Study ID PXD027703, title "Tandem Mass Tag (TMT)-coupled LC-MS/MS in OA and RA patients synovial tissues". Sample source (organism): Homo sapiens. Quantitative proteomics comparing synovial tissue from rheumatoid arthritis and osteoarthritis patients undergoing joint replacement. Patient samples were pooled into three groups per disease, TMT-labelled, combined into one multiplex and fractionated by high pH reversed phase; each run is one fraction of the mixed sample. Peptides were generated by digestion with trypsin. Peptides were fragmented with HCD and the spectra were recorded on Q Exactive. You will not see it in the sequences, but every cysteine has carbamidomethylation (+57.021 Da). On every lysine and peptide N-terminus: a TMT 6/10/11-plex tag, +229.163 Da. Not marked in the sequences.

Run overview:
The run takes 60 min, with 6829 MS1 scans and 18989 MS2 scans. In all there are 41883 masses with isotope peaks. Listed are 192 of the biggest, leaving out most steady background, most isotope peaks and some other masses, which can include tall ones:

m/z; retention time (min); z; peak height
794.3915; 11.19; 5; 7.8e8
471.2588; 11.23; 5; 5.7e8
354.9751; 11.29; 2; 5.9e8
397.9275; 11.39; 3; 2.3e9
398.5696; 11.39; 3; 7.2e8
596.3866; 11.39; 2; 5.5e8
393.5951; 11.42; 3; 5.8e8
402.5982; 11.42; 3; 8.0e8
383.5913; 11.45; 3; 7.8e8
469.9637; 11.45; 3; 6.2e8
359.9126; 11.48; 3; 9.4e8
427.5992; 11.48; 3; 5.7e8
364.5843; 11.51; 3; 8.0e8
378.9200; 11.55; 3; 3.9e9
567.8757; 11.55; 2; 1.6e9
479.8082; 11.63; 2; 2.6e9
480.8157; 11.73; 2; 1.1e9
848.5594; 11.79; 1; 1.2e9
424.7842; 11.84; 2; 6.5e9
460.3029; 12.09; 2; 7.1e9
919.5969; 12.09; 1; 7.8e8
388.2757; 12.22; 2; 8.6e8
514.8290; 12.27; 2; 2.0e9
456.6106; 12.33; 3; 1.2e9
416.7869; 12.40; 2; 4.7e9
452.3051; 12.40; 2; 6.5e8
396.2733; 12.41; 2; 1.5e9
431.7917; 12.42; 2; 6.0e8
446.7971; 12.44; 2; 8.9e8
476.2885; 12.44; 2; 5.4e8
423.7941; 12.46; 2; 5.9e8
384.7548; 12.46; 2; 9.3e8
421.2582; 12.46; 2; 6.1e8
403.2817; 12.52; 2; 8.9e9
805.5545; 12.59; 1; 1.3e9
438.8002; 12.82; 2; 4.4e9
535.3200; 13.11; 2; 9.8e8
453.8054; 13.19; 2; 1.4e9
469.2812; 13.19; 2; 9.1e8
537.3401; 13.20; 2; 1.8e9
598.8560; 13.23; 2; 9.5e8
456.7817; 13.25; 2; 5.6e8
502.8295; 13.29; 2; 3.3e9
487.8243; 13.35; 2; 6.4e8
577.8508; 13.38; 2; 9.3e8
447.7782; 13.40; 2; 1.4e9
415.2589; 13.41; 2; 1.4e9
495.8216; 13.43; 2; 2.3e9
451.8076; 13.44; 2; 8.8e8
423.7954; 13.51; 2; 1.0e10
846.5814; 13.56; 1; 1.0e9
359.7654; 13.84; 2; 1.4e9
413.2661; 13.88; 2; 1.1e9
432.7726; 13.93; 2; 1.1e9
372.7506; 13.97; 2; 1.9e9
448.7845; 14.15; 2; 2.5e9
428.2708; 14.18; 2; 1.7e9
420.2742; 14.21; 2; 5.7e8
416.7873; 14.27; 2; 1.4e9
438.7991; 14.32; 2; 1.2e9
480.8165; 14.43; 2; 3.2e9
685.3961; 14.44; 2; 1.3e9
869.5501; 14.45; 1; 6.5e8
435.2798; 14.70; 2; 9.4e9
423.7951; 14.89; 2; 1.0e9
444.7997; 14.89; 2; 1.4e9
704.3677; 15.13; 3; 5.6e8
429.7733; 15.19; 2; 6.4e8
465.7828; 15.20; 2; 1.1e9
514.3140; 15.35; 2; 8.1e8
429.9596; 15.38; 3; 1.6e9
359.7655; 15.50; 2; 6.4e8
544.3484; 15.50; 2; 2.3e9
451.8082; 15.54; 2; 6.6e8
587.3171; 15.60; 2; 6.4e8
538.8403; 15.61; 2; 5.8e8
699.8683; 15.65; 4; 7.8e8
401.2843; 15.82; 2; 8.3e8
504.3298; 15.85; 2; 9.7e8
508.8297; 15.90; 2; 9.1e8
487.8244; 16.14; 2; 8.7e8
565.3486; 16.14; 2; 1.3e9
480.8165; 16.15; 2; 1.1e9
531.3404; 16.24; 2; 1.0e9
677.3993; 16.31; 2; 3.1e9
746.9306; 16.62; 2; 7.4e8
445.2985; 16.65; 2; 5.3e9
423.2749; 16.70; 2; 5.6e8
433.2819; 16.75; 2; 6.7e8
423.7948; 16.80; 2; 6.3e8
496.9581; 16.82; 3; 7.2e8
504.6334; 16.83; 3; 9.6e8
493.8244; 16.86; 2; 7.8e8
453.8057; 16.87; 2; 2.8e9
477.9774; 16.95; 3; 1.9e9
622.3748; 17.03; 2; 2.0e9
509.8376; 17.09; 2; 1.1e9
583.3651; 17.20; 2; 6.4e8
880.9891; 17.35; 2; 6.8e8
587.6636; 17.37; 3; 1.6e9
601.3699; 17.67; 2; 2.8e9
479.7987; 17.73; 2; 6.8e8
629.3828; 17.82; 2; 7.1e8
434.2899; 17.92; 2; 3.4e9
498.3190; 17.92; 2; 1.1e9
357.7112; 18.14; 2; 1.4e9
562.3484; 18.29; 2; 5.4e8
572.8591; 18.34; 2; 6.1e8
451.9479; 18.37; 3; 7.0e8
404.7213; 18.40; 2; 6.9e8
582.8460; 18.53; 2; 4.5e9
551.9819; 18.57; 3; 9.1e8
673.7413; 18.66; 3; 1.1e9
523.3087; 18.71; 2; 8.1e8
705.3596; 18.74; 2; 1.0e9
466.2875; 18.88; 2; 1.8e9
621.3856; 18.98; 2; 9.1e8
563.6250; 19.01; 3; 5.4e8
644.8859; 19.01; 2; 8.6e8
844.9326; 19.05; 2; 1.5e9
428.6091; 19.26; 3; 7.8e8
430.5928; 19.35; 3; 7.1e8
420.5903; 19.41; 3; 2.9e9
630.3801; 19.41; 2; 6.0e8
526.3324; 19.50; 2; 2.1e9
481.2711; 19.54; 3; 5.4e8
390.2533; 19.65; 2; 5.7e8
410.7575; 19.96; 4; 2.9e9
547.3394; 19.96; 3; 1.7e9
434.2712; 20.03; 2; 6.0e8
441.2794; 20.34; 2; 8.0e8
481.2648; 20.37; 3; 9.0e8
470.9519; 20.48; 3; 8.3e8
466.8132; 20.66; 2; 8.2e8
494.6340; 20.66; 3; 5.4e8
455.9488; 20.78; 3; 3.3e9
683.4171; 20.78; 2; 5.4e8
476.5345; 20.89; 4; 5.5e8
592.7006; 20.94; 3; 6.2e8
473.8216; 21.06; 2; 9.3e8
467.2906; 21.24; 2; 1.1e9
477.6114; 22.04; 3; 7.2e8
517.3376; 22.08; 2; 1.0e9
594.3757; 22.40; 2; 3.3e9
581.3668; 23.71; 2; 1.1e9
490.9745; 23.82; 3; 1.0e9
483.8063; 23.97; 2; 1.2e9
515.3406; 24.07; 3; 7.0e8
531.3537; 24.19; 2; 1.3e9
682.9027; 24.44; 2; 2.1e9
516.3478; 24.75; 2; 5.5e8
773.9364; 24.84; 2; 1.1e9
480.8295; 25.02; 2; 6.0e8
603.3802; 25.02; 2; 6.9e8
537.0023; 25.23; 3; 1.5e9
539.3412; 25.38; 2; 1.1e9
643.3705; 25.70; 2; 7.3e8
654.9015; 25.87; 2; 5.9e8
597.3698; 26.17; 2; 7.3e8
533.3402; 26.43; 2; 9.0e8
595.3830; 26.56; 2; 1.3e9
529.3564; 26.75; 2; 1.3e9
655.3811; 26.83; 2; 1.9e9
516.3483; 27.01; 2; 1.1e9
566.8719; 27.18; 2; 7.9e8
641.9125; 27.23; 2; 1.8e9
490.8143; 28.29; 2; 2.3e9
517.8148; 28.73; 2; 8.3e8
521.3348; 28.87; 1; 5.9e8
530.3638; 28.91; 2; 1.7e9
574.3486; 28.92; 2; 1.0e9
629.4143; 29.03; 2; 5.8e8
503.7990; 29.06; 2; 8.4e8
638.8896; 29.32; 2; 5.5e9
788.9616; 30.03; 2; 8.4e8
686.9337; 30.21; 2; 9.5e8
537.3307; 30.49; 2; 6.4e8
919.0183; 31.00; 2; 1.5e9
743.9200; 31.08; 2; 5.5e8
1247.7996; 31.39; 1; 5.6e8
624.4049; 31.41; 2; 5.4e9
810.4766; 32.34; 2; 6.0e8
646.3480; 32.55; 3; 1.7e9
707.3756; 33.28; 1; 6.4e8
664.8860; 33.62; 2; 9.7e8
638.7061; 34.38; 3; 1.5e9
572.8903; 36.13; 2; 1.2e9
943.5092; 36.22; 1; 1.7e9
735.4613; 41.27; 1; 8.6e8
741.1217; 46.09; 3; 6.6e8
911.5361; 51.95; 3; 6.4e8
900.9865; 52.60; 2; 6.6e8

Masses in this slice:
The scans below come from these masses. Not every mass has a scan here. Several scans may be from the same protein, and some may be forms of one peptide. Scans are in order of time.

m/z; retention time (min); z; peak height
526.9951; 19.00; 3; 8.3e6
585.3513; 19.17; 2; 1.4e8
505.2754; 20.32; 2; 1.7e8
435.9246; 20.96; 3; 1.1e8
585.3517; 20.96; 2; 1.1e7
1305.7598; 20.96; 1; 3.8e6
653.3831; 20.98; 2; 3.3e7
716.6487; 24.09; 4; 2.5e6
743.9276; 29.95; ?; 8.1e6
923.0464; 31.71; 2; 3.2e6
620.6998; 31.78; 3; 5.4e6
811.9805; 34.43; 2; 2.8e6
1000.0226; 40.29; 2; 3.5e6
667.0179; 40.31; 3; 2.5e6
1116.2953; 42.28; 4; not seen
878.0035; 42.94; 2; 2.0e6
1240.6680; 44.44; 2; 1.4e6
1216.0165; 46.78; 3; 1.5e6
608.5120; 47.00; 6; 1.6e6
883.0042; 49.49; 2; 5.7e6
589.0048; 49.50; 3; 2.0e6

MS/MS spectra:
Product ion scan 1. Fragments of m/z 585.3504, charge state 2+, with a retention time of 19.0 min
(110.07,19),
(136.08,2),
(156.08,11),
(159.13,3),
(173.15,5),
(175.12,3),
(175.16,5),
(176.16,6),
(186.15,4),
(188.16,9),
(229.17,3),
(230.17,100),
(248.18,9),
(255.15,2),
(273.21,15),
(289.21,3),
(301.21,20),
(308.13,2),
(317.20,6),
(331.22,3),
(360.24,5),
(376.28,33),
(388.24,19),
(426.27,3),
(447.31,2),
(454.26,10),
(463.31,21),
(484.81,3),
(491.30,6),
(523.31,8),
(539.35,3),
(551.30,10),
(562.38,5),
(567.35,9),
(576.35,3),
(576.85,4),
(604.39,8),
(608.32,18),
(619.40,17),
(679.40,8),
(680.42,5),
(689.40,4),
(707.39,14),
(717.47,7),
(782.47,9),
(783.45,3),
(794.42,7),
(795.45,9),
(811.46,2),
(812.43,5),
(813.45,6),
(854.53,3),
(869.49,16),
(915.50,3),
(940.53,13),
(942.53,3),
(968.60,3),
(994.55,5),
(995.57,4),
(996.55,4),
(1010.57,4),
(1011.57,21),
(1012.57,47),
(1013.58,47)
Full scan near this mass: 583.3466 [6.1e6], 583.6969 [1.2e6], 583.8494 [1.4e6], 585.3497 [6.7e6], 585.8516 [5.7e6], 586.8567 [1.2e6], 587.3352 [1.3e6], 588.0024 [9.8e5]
Proposed peptide: ASYGVSK
Match confidence: near certain
From: Heterogeneous nuclear ribonucleoprotein U (HNRNPU, Q00839)
Assigned peaks: {"intact tag": 230.17, "y1": 376.28, "y2": 463.31, "b1": 301.21, "b2": 388.24, "b4": 608.32, "y4": 619.40, "y6": 869.49, "a1": 273.21, "b5": 707.39, "b3": 551.30, "y5": 782.47, "a5": 679.40, "a3": 523.31, "b6": 794.42, "y3": 562.38, "a2": 360.24, "precursor-H2O^2 13C": 576.85, "precursor-H2O^2": 576.35, "imm(Y)": 136.08, "internal SYG": 308.13}

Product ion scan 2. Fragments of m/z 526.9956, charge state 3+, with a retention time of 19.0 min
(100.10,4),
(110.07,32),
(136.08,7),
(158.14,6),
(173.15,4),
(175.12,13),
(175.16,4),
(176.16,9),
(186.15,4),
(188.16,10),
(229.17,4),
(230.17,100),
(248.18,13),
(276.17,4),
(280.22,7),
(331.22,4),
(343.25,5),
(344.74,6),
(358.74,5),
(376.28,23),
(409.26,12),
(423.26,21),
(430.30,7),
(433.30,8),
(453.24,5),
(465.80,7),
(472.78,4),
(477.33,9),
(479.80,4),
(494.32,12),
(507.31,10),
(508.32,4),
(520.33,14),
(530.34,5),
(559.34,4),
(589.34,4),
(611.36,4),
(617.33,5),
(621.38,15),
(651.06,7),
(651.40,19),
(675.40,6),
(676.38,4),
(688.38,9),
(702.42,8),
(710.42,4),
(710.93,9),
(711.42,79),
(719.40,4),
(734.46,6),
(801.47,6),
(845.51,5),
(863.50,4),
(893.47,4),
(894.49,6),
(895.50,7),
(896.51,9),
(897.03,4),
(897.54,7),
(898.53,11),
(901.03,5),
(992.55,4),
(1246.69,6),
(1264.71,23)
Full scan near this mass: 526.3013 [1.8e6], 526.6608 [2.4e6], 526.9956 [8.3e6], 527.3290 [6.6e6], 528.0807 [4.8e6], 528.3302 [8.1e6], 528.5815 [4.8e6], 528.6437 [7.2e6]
Proposed peptide: KEEITSGK
Match confidence: near certain
From: Myosin-2 (MYH2, Q9UKX2)
Assigned peaks: {"intact tag": 230.17, "y1": 376.28, "b3^2": 423.26, "y4": 621.38, "y3": 520.33, "y2": 433.30, "y5": 734.46, "b2^2": 358.74, "b3": 845.51, "y7": 992.55, "y6": 863.50, "b4^2": 479.80}

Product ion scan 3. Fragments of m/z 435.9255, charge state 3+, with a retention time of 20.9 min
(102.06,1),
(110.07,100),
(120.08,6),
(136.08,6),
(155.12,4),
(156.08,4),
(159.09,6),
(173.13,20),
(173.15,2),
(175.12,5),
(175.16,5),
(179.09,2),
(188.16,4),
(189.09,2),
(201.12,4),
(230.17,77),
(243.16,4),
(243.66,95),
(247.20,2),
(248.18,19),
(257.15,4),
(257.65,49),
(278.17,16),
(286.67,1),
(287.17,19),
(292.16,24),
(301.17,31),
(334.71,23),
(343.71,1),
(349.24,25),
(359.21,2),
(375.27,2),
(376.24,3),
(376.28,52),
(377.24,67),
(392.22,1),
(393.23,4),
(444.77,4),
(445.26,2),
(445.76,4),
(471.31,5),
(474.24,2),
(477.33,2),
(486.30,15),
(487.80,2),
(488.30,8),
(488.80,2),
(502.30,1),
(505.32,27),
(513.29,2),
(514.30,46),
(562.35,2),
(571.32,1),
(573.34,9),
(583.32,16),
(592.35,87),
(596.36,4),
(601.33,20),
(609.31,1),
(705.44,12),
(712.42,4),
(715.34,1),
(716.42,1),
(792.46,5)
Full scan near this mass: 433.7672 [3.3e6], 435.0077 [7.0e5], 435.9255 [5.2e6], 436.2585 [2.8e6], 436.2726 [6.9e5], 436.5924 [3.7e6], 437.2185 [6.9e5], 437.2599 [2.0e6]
Proposed peptide: FHSLSEK
Match confidence: near certain
From: Thioredoxin (TXN, P10599)
Assigned peaks: {"imm(H)": 110.07, "y3": 592.35, "intact tag": 230.17, "b1": 377.24, "y1": 376.28, "b2^2": 257.65, "b2": 514.30, "b3^2": 301.17, "y2": 505.32, "a1": 349.24, "b3-H2O^2": 292.16, "internal SL-CO": 173.13, "b3": 601.33, "b3-H2O": 583.32, "a2": 486.30, "y4": 705.44, "a3": 573.34, "imm(F)": 120.08, "internal SL": 201.12, "b5-H2O^2": 392.22, "imm(E)": 102.06}

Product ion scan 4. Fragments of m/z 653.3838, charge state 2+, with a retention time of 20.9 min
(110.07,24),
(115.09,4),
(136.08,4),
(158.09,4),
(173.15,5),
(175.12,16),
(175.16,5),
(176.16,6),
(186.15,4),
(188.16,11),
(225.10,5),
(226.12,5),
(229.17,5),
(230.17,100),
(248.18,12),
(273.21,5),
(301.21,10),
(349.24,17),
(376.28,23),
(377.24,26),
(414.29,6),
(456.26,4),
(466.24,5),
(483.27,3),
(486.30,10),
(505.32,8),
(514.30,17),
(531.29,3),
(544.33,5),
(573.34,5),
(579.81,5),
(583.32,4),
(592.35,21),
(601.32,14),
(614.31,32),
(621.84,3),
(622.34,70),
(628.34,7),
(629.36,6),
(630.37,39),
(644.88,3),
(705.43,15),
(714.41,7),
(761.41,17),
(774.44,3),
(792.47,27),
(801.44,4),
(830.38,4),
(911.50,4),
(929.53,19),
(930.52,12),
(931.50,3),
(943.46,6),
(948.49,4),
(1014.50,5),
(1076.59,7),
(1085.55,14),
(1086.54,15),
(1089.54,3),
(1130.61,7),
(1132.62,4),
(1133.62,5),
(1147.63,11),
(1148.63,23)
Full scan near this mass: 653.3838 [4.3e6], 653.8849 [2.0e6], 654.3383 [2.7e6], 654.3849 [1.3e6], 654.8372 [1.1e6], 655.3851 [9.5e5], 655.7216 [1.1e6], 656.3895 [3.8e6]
The same neutral mass as scan 3, in a different charge state and at about the same time. Shared peaks include that scan's b1, b2, b3, y1, y2, y3 and y4.
Proposed peptide: FHSLSEK
Match confidence: near certain
From: Thioredoxin (TXN, P10599)
Assigned peaks: {"intact tag": 230.17, "y5": 792.47, "b1": 377.24, "imm(H)": 110.07, "y1": 376.28, "y3": 592.35, "y6": 929.53, "a1": 349.24, "b2": 514.30, "y4": 705.43, "b3": 601.32, "a2": 486.30, "y2": 505.32, "b4": 714.41, "a3": 573.34, "y6-H2O^2": 456.26, "b5": 801.44, "b3-H2O": 583.32}

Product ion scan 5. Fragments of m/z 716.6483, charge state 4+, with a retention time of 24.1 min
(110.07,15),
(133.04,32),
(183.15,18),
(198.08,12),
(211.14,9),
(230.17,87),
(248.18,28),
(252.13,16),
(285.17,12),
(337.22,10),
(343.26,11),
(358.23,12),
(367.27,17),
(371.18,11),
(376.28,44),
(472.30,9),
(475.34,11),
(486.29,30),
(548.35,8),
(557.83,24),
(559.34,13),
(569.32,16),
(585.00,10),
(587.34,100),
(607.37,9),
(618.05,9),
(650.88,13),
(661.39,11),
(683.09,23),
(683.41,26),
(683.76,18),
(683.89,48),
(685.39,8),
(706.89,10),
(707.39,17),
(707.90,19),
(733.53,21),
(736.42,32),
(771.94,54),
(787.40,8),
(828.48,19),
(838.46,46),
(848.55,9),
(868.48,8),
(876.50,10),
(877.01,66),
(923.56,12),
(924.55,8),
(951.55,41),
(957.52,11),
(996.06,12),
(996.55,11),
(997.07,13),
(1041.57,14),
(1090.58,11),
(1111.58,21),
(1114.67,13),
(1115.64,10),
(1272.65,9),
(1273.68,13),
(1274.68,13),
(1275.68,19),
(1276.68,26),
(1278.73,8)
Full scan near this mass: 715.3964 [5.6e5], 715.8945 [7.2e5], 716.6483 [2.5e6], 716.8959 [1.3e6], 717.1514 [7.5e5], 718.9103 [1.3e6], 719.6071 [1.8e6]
Proposed peptide: QQTPPGLCPLAGNSVHEDKK
Match confidence: near certain
From: Oligoribonuclease, mitochondrial (REXO2, Q9Y3B8)
Assigned peaks: {"b3": 587.34, "intact tag": 230.17, "y12^2": 877.01, "y10^2": 771.94, "b6": 838.46, "y1": 376.28, "b7": 951.55, "y9^2": 736.42, "imm(C(cam))": 133.04, "b2": 486.29, "y5^2": 557.83, "y2": 733.53, "b8": 1111.58, "y11^2": 828.48, "internal PL-CO": 183.15, "y2^2": 367.27, "internal PPG": 252.13, "b3-H2O": 569.32, "imm(H)": 110.07, "y5": 1114.67, "a3": 559.34, "y7^2": 650.88, "b1": 358.23, "internal LCP": 371.18, "y12^3": 585.00, "internal PL": 211.14, "y3": 848.55, "y6^2": 607.37, "y12-NH3^2": 868.48}

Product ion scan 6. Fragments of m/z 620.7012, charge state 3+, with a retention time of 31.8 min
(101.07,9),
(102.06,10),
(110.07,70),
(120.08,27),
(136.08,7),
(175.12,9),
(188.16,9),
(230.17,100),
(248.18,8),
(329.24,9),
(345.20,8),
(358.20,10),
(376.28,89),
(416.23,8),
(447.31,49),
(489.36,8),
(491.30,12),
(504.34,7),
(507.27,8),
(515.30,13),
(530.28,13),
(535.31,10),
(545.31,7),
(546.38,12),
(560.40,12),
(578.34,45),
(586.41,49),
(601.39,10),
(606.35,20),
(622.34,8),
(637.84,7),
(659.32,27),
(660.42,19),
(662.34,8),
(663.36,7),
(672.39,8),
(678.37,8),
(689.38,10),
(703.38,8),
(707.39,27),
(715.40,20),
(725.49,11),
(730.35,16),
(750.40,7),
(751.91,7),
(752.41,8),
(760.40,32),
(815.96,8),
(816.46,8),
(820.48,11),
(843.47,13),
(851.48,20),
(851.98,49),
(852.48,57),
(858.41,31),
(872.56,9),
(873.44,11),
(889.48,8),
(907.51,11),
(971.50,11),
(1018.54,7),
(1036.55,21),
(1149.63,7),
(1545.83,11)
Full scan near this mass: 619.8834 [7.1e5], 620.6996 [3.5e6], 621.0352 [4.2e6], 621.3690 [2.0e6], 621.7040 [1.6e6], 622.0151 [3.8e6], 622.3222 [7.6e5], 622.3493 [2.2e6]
Proposed peptide: GNEEAQIFRPLK
Match confidence: very likely
From: 116 kDa U5 small nuclear ribonucleoprotein component (EFTUD2, Q15029)
Assigned peaks: {"intact tag": 230.17, "y1": 376.28, "y3": 586.41, "b6": 858.41, "b4": 659.32, "imm(F)": 120.08, "b5": 730.35, "b3": 530.28, "b7": 971.50, "y4-NH3": 725.49, "y8^2": 601.39, "imm(E)": 102.06, "y5-NH3": 872.56, "imm(Q)": 101.07, "y2": 489.36, "b9^2": 637.84}

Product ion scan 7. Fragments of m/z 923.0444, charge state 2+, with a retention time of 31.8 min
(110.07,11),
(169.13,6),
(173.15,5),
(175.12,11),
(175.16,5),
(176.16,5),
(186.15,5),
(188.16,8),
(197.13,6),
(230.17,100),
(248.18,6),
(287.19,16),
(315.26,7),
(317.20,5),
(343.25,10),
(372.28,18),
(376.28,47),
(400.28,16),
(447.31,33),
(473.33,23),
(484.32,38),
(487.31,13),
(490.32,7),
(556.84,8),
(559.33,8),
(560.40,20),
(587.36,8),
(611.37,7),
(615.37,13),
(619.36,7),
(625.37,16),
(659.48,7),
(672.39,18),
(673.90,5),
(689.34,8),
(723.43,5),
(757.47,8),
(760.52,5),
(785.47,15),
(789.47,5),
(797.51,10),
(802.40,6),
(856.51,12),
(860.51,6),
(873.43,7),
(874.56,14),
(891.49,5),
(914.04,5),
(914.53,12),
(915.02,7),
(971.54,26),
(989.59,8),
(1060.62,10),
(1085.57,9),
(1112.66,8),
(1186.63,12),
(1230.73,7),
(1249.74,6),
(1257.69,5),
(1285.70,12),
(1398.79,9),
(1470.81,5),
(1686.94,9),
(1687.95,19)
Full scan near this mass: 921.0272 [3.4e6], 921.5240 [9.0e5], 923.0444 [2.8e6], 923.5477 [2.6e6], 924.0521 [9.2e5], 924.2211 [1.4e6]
Proposed peptide: GISQGLADNTVIAK
Match confidence: near certain
From: Threonine--tRNA ligase 1, cytoplasmic (TARS1, P26639)
Assigned peaks: {"intact tag": 230.17, "y1": 376.28, "y2": 447.31, "b8": 971.54, "y3": 560.40, "b5": 672.39, "a2": 372.28, "b2": 400.28, "b1": 287.19, "b6": 785.47, "y6": 874.56, "b4": 615.37, "b3": 487.31, "b11": 1285.70, "b7": 856.51, "b10": 1186.63, "precursor-NH3^2": 914.53, "y8": 1060.62, "b12": 1398.79, "b9": 1085.57, "y9^2": 587.36, "a6": 757.47, "y7": 989.59, "y10": 1230.73, "y5": 760.52, "precursor-H2O^2": 914.04}

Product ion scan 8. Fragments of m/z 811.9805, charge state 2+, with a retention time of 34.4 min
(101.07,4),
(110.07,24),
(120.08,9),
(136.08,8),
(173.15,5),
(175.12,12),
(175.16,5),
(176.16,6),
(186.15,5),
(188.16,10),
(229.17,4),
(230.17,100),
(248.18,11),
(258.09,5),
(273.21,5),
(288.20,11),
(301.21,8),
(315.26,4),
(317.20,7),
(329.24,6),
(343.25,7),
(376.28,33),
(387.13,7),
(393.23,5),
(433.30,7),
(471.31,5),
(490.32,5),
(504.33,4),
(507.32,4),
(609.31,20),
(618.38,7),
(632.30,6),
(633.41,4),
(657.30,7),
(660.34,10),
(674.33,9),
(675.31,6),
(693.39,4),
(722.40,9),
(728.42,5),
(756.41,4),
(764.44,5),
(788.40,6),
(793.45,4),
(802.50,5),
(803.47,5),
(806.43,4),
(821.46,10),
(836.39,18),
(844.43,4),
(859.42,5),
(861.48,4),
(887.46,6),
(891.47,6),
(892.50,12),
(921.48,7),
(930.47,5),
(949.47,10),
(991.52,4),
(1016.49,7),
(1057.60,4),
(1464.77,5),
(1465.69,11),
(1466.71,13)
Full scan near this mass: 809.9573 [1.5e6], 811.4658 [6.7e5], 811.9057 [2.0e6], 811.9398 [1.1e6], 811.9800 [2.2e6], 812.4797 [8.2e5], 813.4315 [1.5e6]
Proposed peptide: YTDLVAIQNK
Match confidence: near certain
From: L-selectin (SELL, P14151) (or a close relative)
Assigned peaks: {"intact tag": 230.17, "y1": 376.28, "b3": 609.31, "b6": 892.50, "b5": 821.46, "b4": 722.40, "imm(Y)": 136.08, "y3": 618.38, "y5": 802.50, "y2": 490.32, "precursor-NH3^2": 803.47, "b1": 393.23, "imm(Q)": 101.07}

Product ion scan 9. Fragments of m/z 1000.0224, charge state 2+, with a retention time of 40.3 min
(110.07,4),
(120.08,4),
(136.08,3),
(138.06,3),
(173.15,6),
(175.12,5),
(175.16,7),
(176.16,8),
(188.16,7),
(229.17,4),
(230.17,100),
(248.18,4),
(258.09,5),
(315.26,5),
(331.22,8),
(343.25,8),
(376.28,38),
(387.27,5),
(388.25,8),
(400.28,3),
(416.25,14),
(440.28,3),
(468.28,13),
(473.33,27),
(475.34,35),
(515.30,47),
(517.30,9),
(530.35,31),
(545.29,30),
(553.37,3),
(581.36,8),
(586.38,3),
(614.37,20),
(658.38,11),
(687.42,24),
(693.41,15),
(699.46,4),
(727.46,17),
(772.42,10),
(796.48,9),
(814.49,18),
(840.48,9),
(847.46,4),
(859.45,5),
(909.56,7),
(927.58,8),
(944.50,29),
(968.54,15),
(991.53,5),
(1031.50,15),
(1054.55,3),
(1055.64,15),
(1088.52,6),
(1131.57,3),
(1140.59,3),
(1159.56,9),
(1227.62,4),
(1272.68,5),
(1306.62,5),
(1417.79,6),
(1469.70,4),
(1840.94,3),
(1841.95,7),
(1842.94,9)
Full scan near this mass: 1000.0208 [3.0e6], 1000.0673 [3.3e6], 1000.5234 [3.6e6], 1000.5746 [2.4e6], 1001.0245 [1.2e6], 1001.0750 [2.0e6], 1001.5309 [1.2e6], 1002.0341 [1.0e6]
Proposed peptide: WELNSGDGAFYGPK
Match confidence: near certain
From: Threonine--tRNA ligase 1, cytoplasmic (TARS1, P26639)
Assigned peaks: {"intact tag": 230.17, "y1": 376.28, "y3": 530.35, "b2": 545.29, "y2": 473.33, "b7": 1031.50, "y4": 693.41, "y7": 968.54, "b1": 416.25, "b3": 658.38, "b4": 772.42, "b9": 1159.56, "a2": 517.30, "y5": 840.48, "a1": 388.25, "b8": 1088.52, "b10": 1306.62, "b5": 859.45, "imm(F)": 120.08, "y10": 1227.62, "b11": 1469.70, "a9": 1131.57, "y9": 1140.59, "imm(Y)": 136.08}

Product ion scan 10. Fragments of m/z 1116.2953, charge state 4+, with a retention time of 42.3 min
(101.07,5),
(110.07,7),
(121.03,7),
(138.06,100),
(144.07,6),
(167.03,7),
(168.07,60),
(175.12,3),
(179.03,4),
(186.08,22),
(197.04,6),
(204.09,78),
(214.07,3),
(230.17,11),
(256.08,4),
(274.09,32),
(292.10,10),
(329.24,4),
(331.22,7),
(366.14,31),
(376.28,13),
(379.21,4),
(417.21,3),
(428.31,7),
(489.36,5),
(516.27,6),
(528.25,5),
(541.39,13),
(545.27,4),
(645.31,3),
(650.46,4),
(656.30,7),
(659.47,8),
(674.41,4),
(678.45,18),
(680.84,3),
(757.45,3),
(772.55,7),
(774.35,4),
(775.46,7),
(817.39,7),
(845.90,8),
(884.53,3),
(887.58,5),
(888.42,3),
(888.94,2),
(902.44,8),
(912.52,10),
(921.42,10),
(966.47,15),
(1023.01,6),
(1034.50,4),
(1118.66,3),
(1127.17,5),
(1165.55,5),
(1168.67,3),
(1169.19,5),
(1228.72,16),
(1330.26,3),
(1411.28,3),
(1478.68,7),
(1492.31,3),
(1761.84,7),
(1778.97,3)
Proposed peptide: TPFVTHP(+15.99)GYDTGNGIQLPGTSGQQPSVGQQMIFEEHGFR as its M+2 isotope
Match confidence: likely
Could also be: TPFVTHPGYDTGNGIQLP(+15.99)GTSGQQPSVGQQMIFEEHGFR as its M+2 isotope - long shot
The peaks do not settle the modification site.
From: Fibronectin (FN1, P02751)
Assigned peaks (first sequence): {"intact tag": 230.17, "b6": 912.52, "y7": 921.42, "b1": 331.22, "imm(H)": 110.07, "b5": 775.46, "y15": 1761.84, "y12": 1478.68, "y4": 516.27, "y9": 1165.55, "imm(Q)": 101.07, "y8": 1034.50, "b4": 674.41, "y3": 379.21, "y6": 774.35, "y1": 175.12, "b10^2": 680.84, "y5": 645.31, "b5-H2O": 757.45}

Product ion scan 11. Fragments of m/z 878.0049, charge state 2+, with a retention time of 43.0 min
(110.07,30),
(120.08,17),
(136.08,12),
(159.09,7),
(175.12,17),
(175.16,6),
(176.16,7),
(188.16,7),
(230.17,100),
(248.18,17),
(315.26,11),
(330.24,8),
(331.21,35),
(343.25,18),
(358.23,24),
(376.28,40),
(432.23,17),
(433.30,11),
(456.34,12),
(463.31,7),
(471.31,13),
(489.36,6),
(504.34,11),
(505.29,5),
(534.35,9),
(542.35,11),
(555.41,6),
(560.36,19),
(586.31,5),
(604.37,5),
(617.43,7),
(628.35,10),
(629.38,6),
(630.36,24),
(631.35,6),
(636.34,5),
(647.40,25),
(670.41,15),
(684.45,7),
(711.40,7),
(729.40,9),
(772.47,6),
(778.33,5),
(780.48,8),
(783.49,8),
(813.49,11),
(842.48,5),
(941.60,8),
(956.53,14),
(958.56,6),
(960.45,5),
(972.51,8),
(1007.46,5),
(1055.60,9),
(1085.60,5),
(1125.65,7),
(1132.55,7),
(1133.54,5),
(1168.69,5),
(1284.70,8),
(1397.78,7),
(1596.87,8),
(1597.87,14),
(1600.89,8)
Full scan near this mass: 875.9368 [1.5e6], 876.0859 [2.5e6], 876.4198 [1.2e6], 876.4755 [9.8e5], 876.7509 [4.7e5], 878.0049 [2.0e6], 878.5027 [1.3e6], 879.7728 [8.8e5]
Proposed peptide: QLAQLGGLDALDVGR
Match confidence: near certain
From: ADP-ribosylhydrolase ARH1 (ADPRH, P54922)
Assigned peaks: {"intact tag": 230.17, "y3": 331.21, "b1": 358.23, "y6": 630.36, "y1": 175.12, "b4": 670.41, "b2": 471.31, "b3": 542.35, "y13": 1284.70, "b5": 783.49, "a1": 330.24, "y10": 972.51, "y14": 1397.78, "b9": 1125.65, "y11": 1085.60}

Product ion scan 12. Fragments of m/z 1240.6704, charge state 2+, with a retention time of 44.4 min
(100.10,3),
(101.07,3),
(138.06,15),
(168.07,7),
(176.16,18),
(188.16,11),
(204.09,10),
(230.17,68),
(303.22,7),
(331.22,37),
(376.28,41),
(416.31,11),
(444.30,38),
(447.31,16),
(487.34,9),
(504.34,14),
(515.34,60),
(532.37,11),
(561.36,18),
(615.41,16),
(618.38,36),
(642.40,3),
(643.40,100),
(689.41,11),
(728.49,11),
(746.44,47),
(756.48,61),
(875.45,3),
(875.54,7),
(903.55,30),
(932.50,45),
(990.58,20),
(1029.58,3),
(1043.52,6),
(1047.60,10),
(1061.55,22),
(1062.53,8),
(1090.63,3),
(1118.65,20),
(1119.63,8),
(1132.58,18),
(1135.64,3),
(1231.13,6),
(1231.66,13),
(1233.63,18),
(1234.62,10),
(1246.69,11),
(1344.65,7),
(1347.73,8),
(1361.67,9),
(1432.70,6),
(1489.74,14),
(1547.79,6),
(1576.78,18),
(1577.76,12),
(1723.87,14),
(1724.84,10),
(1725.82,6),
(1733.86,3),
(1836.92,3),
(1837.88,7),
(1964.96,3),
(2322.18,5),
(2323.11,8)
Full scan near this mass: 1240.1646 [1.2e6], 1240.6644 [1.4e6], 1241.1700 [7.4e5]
Proposed peptide: TLAQLFSGAQTAEGEGAGGGAK as its M+1 isotope
Match confidence: near certain
From: Myosin-2 (MYH2, Q9UKX2)
Assigned peaks: {"b4": 643.40, "intact tag": 230.17, "b5": 756.48, "b3": 515.34, "y7": 746.44, "y9": 932.50, "y1": 376.28, "b2": 444.30, "b1": 331.22, "y5": 618.38, "b6": 903.55, "y10": 1061.55, "b9": 1118.65, "b7": 990.58, "y16": 1576.78, "y11": 1132.58, "y12": 1233.63, "y4": 561.36, "y2": 447.31, "a4": 615.41, "y15": 1489.74, "y3": 504.34, "y17": 1723.87, "precursor-NH3^2": 1231.66, "b10": 1246.69, "a2": 416.31, "a5": 728.49, "y6": 689.41, "b8": 1047.60, "a3": 487.34, "y13": 1361.67, "b11": 1347.73, "y13-NH3": 1344.65, "a1": 303.22, "y10-H2O": 1043.52, "b8-H2O": 1029.58, "y19": 1964.96, "y18": 1836.92, "imm(Q)": 101.07}

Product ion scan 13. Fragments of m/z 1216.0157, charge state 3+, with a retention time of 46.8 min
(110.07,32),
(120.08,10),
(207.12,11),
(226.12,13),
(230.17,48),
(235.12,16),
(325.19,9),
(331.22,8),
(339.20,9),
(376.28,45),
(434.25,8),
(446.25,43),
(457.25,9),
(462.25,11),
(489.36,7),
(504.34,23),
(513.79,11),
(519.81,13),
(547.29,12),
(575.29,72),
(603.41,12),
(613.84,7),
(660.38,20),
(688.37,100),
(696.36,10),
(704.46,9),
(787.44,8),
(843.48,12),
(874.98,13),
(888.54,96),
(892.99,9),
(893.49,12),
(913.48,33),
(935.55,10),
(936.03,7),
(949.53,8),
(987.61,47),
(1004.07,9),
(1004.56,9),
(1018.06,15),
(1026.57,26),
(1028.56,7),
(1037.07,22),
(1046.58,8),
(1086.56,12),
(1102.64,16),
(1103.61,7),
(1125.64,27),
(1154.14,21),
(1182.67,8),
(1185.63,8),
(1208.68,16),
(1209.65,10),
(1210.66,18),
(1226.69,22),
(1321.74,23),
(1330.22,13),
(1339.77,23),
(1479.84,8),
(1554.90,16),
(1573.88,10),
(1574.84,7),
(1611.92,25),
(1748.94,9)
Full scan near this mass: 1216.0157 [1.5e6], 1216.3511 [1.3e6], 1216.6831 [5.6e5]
Proposed peptide: TDELPQLVTLPHPNLHGPEILDVPSTVQK
Match confidence: near certain
From: Fibronectin (FN1, P02751)
Assigned peaks: {"b4": 688.37, "y6": 888.54, "b3": 575.29, "intact tag": 230.17, "y7": 987.61, "y1": 376.28, "b2": 446.25, "b6": 913.48, "imm(H)": 110.07, "b8": 1125.64, "b7": 1026.57, "y13": 1611.92, "y2": 504.34, "b10": 1339.77, "b10-H2O": 1321.74, "b9": 1226.69, "y17^2": 1037.07, "y19^2": 1154.14, "a4": 660.38, "y20^2": 1210.66, "y8": 1102.64, "y12": 1554.90, "b9-H2O": 1208.68, "internal PH": 235.12, "b16^2": 1018.06, "y14^2": 874.98, "internal PQ": 226.12, "b22^2": 1330.22, "a3": 547.29, "y3": 603.41, "b14^2 13C": 893.49, "internal HPNL": 462.25, "internal PH-CO": 207.12, "internal PHPNLH": 696.36, "b9-NH3": 1209.65, "b12": 1573.88, "b14^2": 892.99, "y4": 704.46, "internal PNL": 325.19, "internal LPQ": 339.20, "b17^2": 1046.58, "b1": 331.22, "y25^2": 1479.84, "b15^2": 949.53, "b12^2": 787.44, "y17-NH3^2": 1028.56}

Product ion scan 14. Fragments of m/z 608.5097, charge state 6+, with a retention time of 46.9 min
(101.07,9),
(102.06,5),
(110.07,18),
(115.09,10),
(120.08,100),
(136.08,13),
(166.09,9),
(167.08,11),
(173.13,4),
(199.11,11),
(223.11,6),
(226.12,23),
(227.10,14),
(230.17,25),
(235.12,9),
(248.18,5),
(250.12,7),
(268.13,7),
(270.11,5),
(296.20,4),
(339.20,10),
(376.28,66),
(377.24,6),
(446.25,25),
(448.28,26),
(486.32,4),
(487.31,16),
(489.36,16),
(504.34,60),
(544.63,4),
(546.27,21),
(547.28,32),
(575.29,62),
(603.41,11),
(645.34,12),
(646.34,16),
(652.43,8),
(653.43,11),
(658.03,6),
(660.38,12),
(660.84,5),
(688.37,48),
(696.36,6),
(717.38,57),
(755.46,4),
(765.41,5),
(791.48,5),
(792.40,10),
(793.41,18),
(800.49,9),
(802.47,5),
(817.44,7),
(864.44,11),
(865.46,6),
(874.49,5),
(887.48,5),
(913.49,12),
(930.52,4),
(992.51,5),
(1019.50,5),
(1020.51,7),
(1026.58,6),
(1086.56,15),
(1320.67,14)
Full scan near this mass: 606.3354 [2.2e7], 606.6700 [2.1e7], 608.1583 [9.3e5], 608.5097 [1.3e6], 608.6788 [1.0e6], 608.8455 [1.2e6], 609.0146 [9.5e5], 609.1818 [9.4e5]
The same neutral mass as scan 13, at another charge and at about the same time. Recurring here: scan 13's b2, b3, b4, b6, b7, y1, y2 and y3.
Proposed peptide: TDELPQLVTLPHPNLHGPEILDVPSTVQK
Match confidence: very likely
From: Fibronectin (FN1, P02751)
Assigned peaks: {"y1": 376.28, "b3": 575.29, "y2": 504.34, "b4": 688.37, "intact tag": 230.17, "b2": 446.25, "imm(H)": 110.07, "y2-NH3": 487.31, "b6": 913.49, "a4": 660.38, "y3": 603.41, "internal LPQ": 339.20, "imm(Q)": 101.07, "b7": 1026.58, "internal PHPNLH": 696.36, "y5": 791.48, "imm(E)": 102.06, "y2-H2O": 486.32}

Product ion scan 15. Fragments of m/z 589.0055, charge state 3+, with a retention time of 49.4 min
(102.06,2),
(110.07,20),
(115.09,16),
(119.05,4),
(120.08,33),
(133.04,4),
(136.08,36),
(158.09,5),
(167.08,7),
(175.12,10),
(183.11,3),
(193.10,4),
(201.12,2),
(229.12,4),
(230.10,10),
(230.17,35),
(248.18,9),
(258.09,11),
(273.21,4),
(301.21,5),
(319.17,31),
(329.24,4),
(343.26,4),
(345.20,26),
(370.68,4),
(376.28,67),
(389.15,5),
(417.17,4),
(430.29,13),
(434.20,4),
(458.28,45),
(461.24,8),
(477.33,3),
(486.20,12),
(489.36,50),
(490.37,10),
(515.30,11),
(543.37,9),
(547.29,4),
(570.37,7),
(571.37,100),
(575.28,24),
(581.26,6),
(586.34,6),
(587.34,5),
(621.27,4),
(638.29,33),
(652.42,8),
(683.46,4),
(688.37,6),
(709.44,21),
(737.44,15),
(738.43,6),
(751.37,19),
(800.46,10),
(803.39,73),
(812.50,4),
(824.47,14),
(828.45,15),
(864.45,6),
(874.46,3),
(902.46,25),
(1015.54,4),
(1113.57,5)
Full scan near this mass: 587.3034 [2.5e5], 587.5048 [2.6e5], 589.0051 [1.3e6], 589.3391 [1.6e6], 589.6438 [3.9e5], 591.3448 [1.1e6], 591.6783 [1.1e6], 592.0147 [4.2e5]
Proposed peptide: DILPCLDGYLK
Match confidence: near certain
From: DNA-dependent protein kinase catalytic subunit (PRKDC, P78527)
Assigned peaks: {"b3": 571.37, "y1": 376.28, "y2": 489.36, "b2": 458.28, "imm(Y)": 136.08, "intact tag": 230.17, "b1": 345.20, "y4": 709.44, "b5": 828.45, "y5": 824.47, "a2": 430.29, "internal PCLD": 486.20, "internal PC": 258.09, "a5": 800.46, "internal PC-CO": 230.10, "a3": 543.37, "y3": 652.42, "internal CLD": 389.15, "internal LD": 229.12, "imm(C(cam))": 133.04, "internal LD-CO": 201.12}

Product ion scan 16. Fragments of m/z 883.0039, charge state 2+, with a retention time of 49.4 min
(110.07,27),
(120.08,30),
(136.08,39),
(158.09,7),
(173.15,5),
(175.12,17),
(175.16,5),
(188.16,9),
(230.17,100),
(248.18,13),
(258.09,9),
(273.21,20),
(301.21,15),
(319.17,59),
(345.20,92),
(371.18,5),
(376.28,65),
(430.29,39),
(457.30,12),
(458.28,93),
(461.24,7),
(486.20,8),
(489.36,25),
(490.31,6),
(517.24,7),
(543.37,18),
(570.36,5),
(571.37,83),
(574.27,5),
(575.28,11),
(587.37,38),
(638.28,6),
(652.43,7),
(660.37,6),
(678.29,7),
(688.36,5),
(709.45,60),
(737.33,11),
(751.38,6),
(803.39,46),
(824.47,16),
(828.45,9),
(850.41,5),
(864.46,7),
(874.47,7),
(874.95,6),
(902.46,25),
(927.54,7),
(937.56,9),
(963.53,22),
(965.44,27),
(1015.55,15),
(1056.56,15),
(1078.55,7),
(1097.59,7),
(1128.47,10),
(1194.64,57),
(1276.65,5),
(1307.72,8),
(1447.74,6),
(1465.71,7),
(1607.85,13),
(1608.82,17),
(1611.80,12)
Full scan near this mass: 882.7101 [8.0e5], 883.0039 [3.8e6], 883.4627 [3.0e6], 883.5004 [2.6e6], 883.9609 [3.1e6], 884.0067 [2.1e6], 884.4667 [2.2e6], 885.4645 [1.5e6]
Same neutral mass as scan 15, at another charge and at about the same time. Recurring here: that scan's b2, b3, b5, y1, y2, y3, y4 and y5.
Proposed peptide: DILPCLDGYLK
Match confidence: near certain
From: DNA-dependent protein kinase catalytic subunit (PRKDC, P78527)
Assigned peaks: {"intact tag": 230.17, "b2": 458.28, "b1": 345.20, "b3": 571.37, "y1": 376.28, "y4": 709.45, "y8": 1194.64, "imm(Y)": 136.08, "a2": 430.29, "y2": 489.36, "a3": 543.37, "y5": 824.47, "b7": 1056.56, "y6": 937.56, "b5": 828.45, "internal PC": 258.09, "internal PCLD": 486.20, "y9": 1307.72, "y7": 1097.59, "y3": 652.43, "internal LPC": 371.18, "b9": 1276.65}
Likely interfering peptide: ACNLDVILGFDGSR/2 at m/z 883.46, with y1 175.12, y3 319.17, b2 461.24, b3 575.28, y6 638.28, b4 688.36, y7 751.38, b5 803.39, y8 864.46, b6 902.46, y9 963.53, b7 1015.55, y10 1078.55, b11 1447.74, y13 1465.71

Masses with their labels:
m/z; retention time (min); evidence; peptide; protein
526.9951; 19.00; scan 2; KEEITSGK; MYH2
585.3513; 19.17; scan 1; ASYGVSK; HNRNPU
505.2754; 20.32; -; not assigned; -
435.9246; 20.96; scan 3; FHSLSEK; TXN
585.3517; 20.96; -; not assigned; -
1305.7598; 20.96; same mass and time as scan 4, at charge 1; FHSLSEK; TXN
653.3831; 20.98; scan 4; FHSLSEK; TXN
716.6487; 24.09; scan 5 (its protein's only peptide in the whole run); QQTPPGLCPLAGNSVHEDKK; REXO2 (rests on one peptide)
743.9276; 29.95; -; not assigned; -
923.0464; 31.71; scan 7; GISQGLADNTVIAK; TARS1
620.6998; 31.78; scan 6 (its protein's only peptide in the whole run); GNEEAQIFRPLK; EFTUD2 (rests on one peptide)
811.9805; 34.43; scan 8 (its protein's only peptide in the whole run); YTDLVAIQNK; SELL (or a close relative) (rests on one peptide)
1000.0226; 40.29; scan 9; WELNSGDGAFYGPK; TARS1
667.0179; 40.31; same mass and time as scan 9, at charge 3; WELNSGDGAFYGPK; TARS1
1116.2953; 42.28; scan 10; TPFVTHP(+15.99)GYDTGNGIQLPGTSGQQPSVGQQMIFEEHGFR as its M+2 isotope (site uncertain); FN1
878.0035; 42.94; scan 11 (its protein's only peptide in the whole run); QLAQLGGLDALDVGR; ADPRH (rests on one peptide)
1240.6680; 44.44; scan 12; TLAQLFSGAQTAEGEGAGGGAK as its M+1 isotope; MYH2
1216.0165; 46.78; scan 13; TDELPQLVTLPHPNLHGPEILDVPSTVQK; FN1
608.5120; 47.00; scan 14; TDELPQLVTLPHPNLHGPEILDVPSTVQK; FN1
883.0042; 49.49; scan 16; DILPCLDGYLK; PRKDC
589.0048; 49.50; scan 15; DILPCLDGYLK; PRKDC

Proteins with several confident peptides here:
- Scans 2 and 12: 2 peptides of Myosin-2 (MYH2, Q9UKX2). These scans cover residues 207-214 and 619-640 of its 1941 residues.
- Scans 7 and 9: 2 peptides of Threonine--tRNA ligase 1, cytoplasmic (TARS1, P26639). These scans cover residues 108-121 and 530-543 of its 723 residues.
- Scans 10, 13 and 14: 2 peptides of Fibronectin (FN1, P02751). These scans cover residues 2082-2149 of its 2477 residues.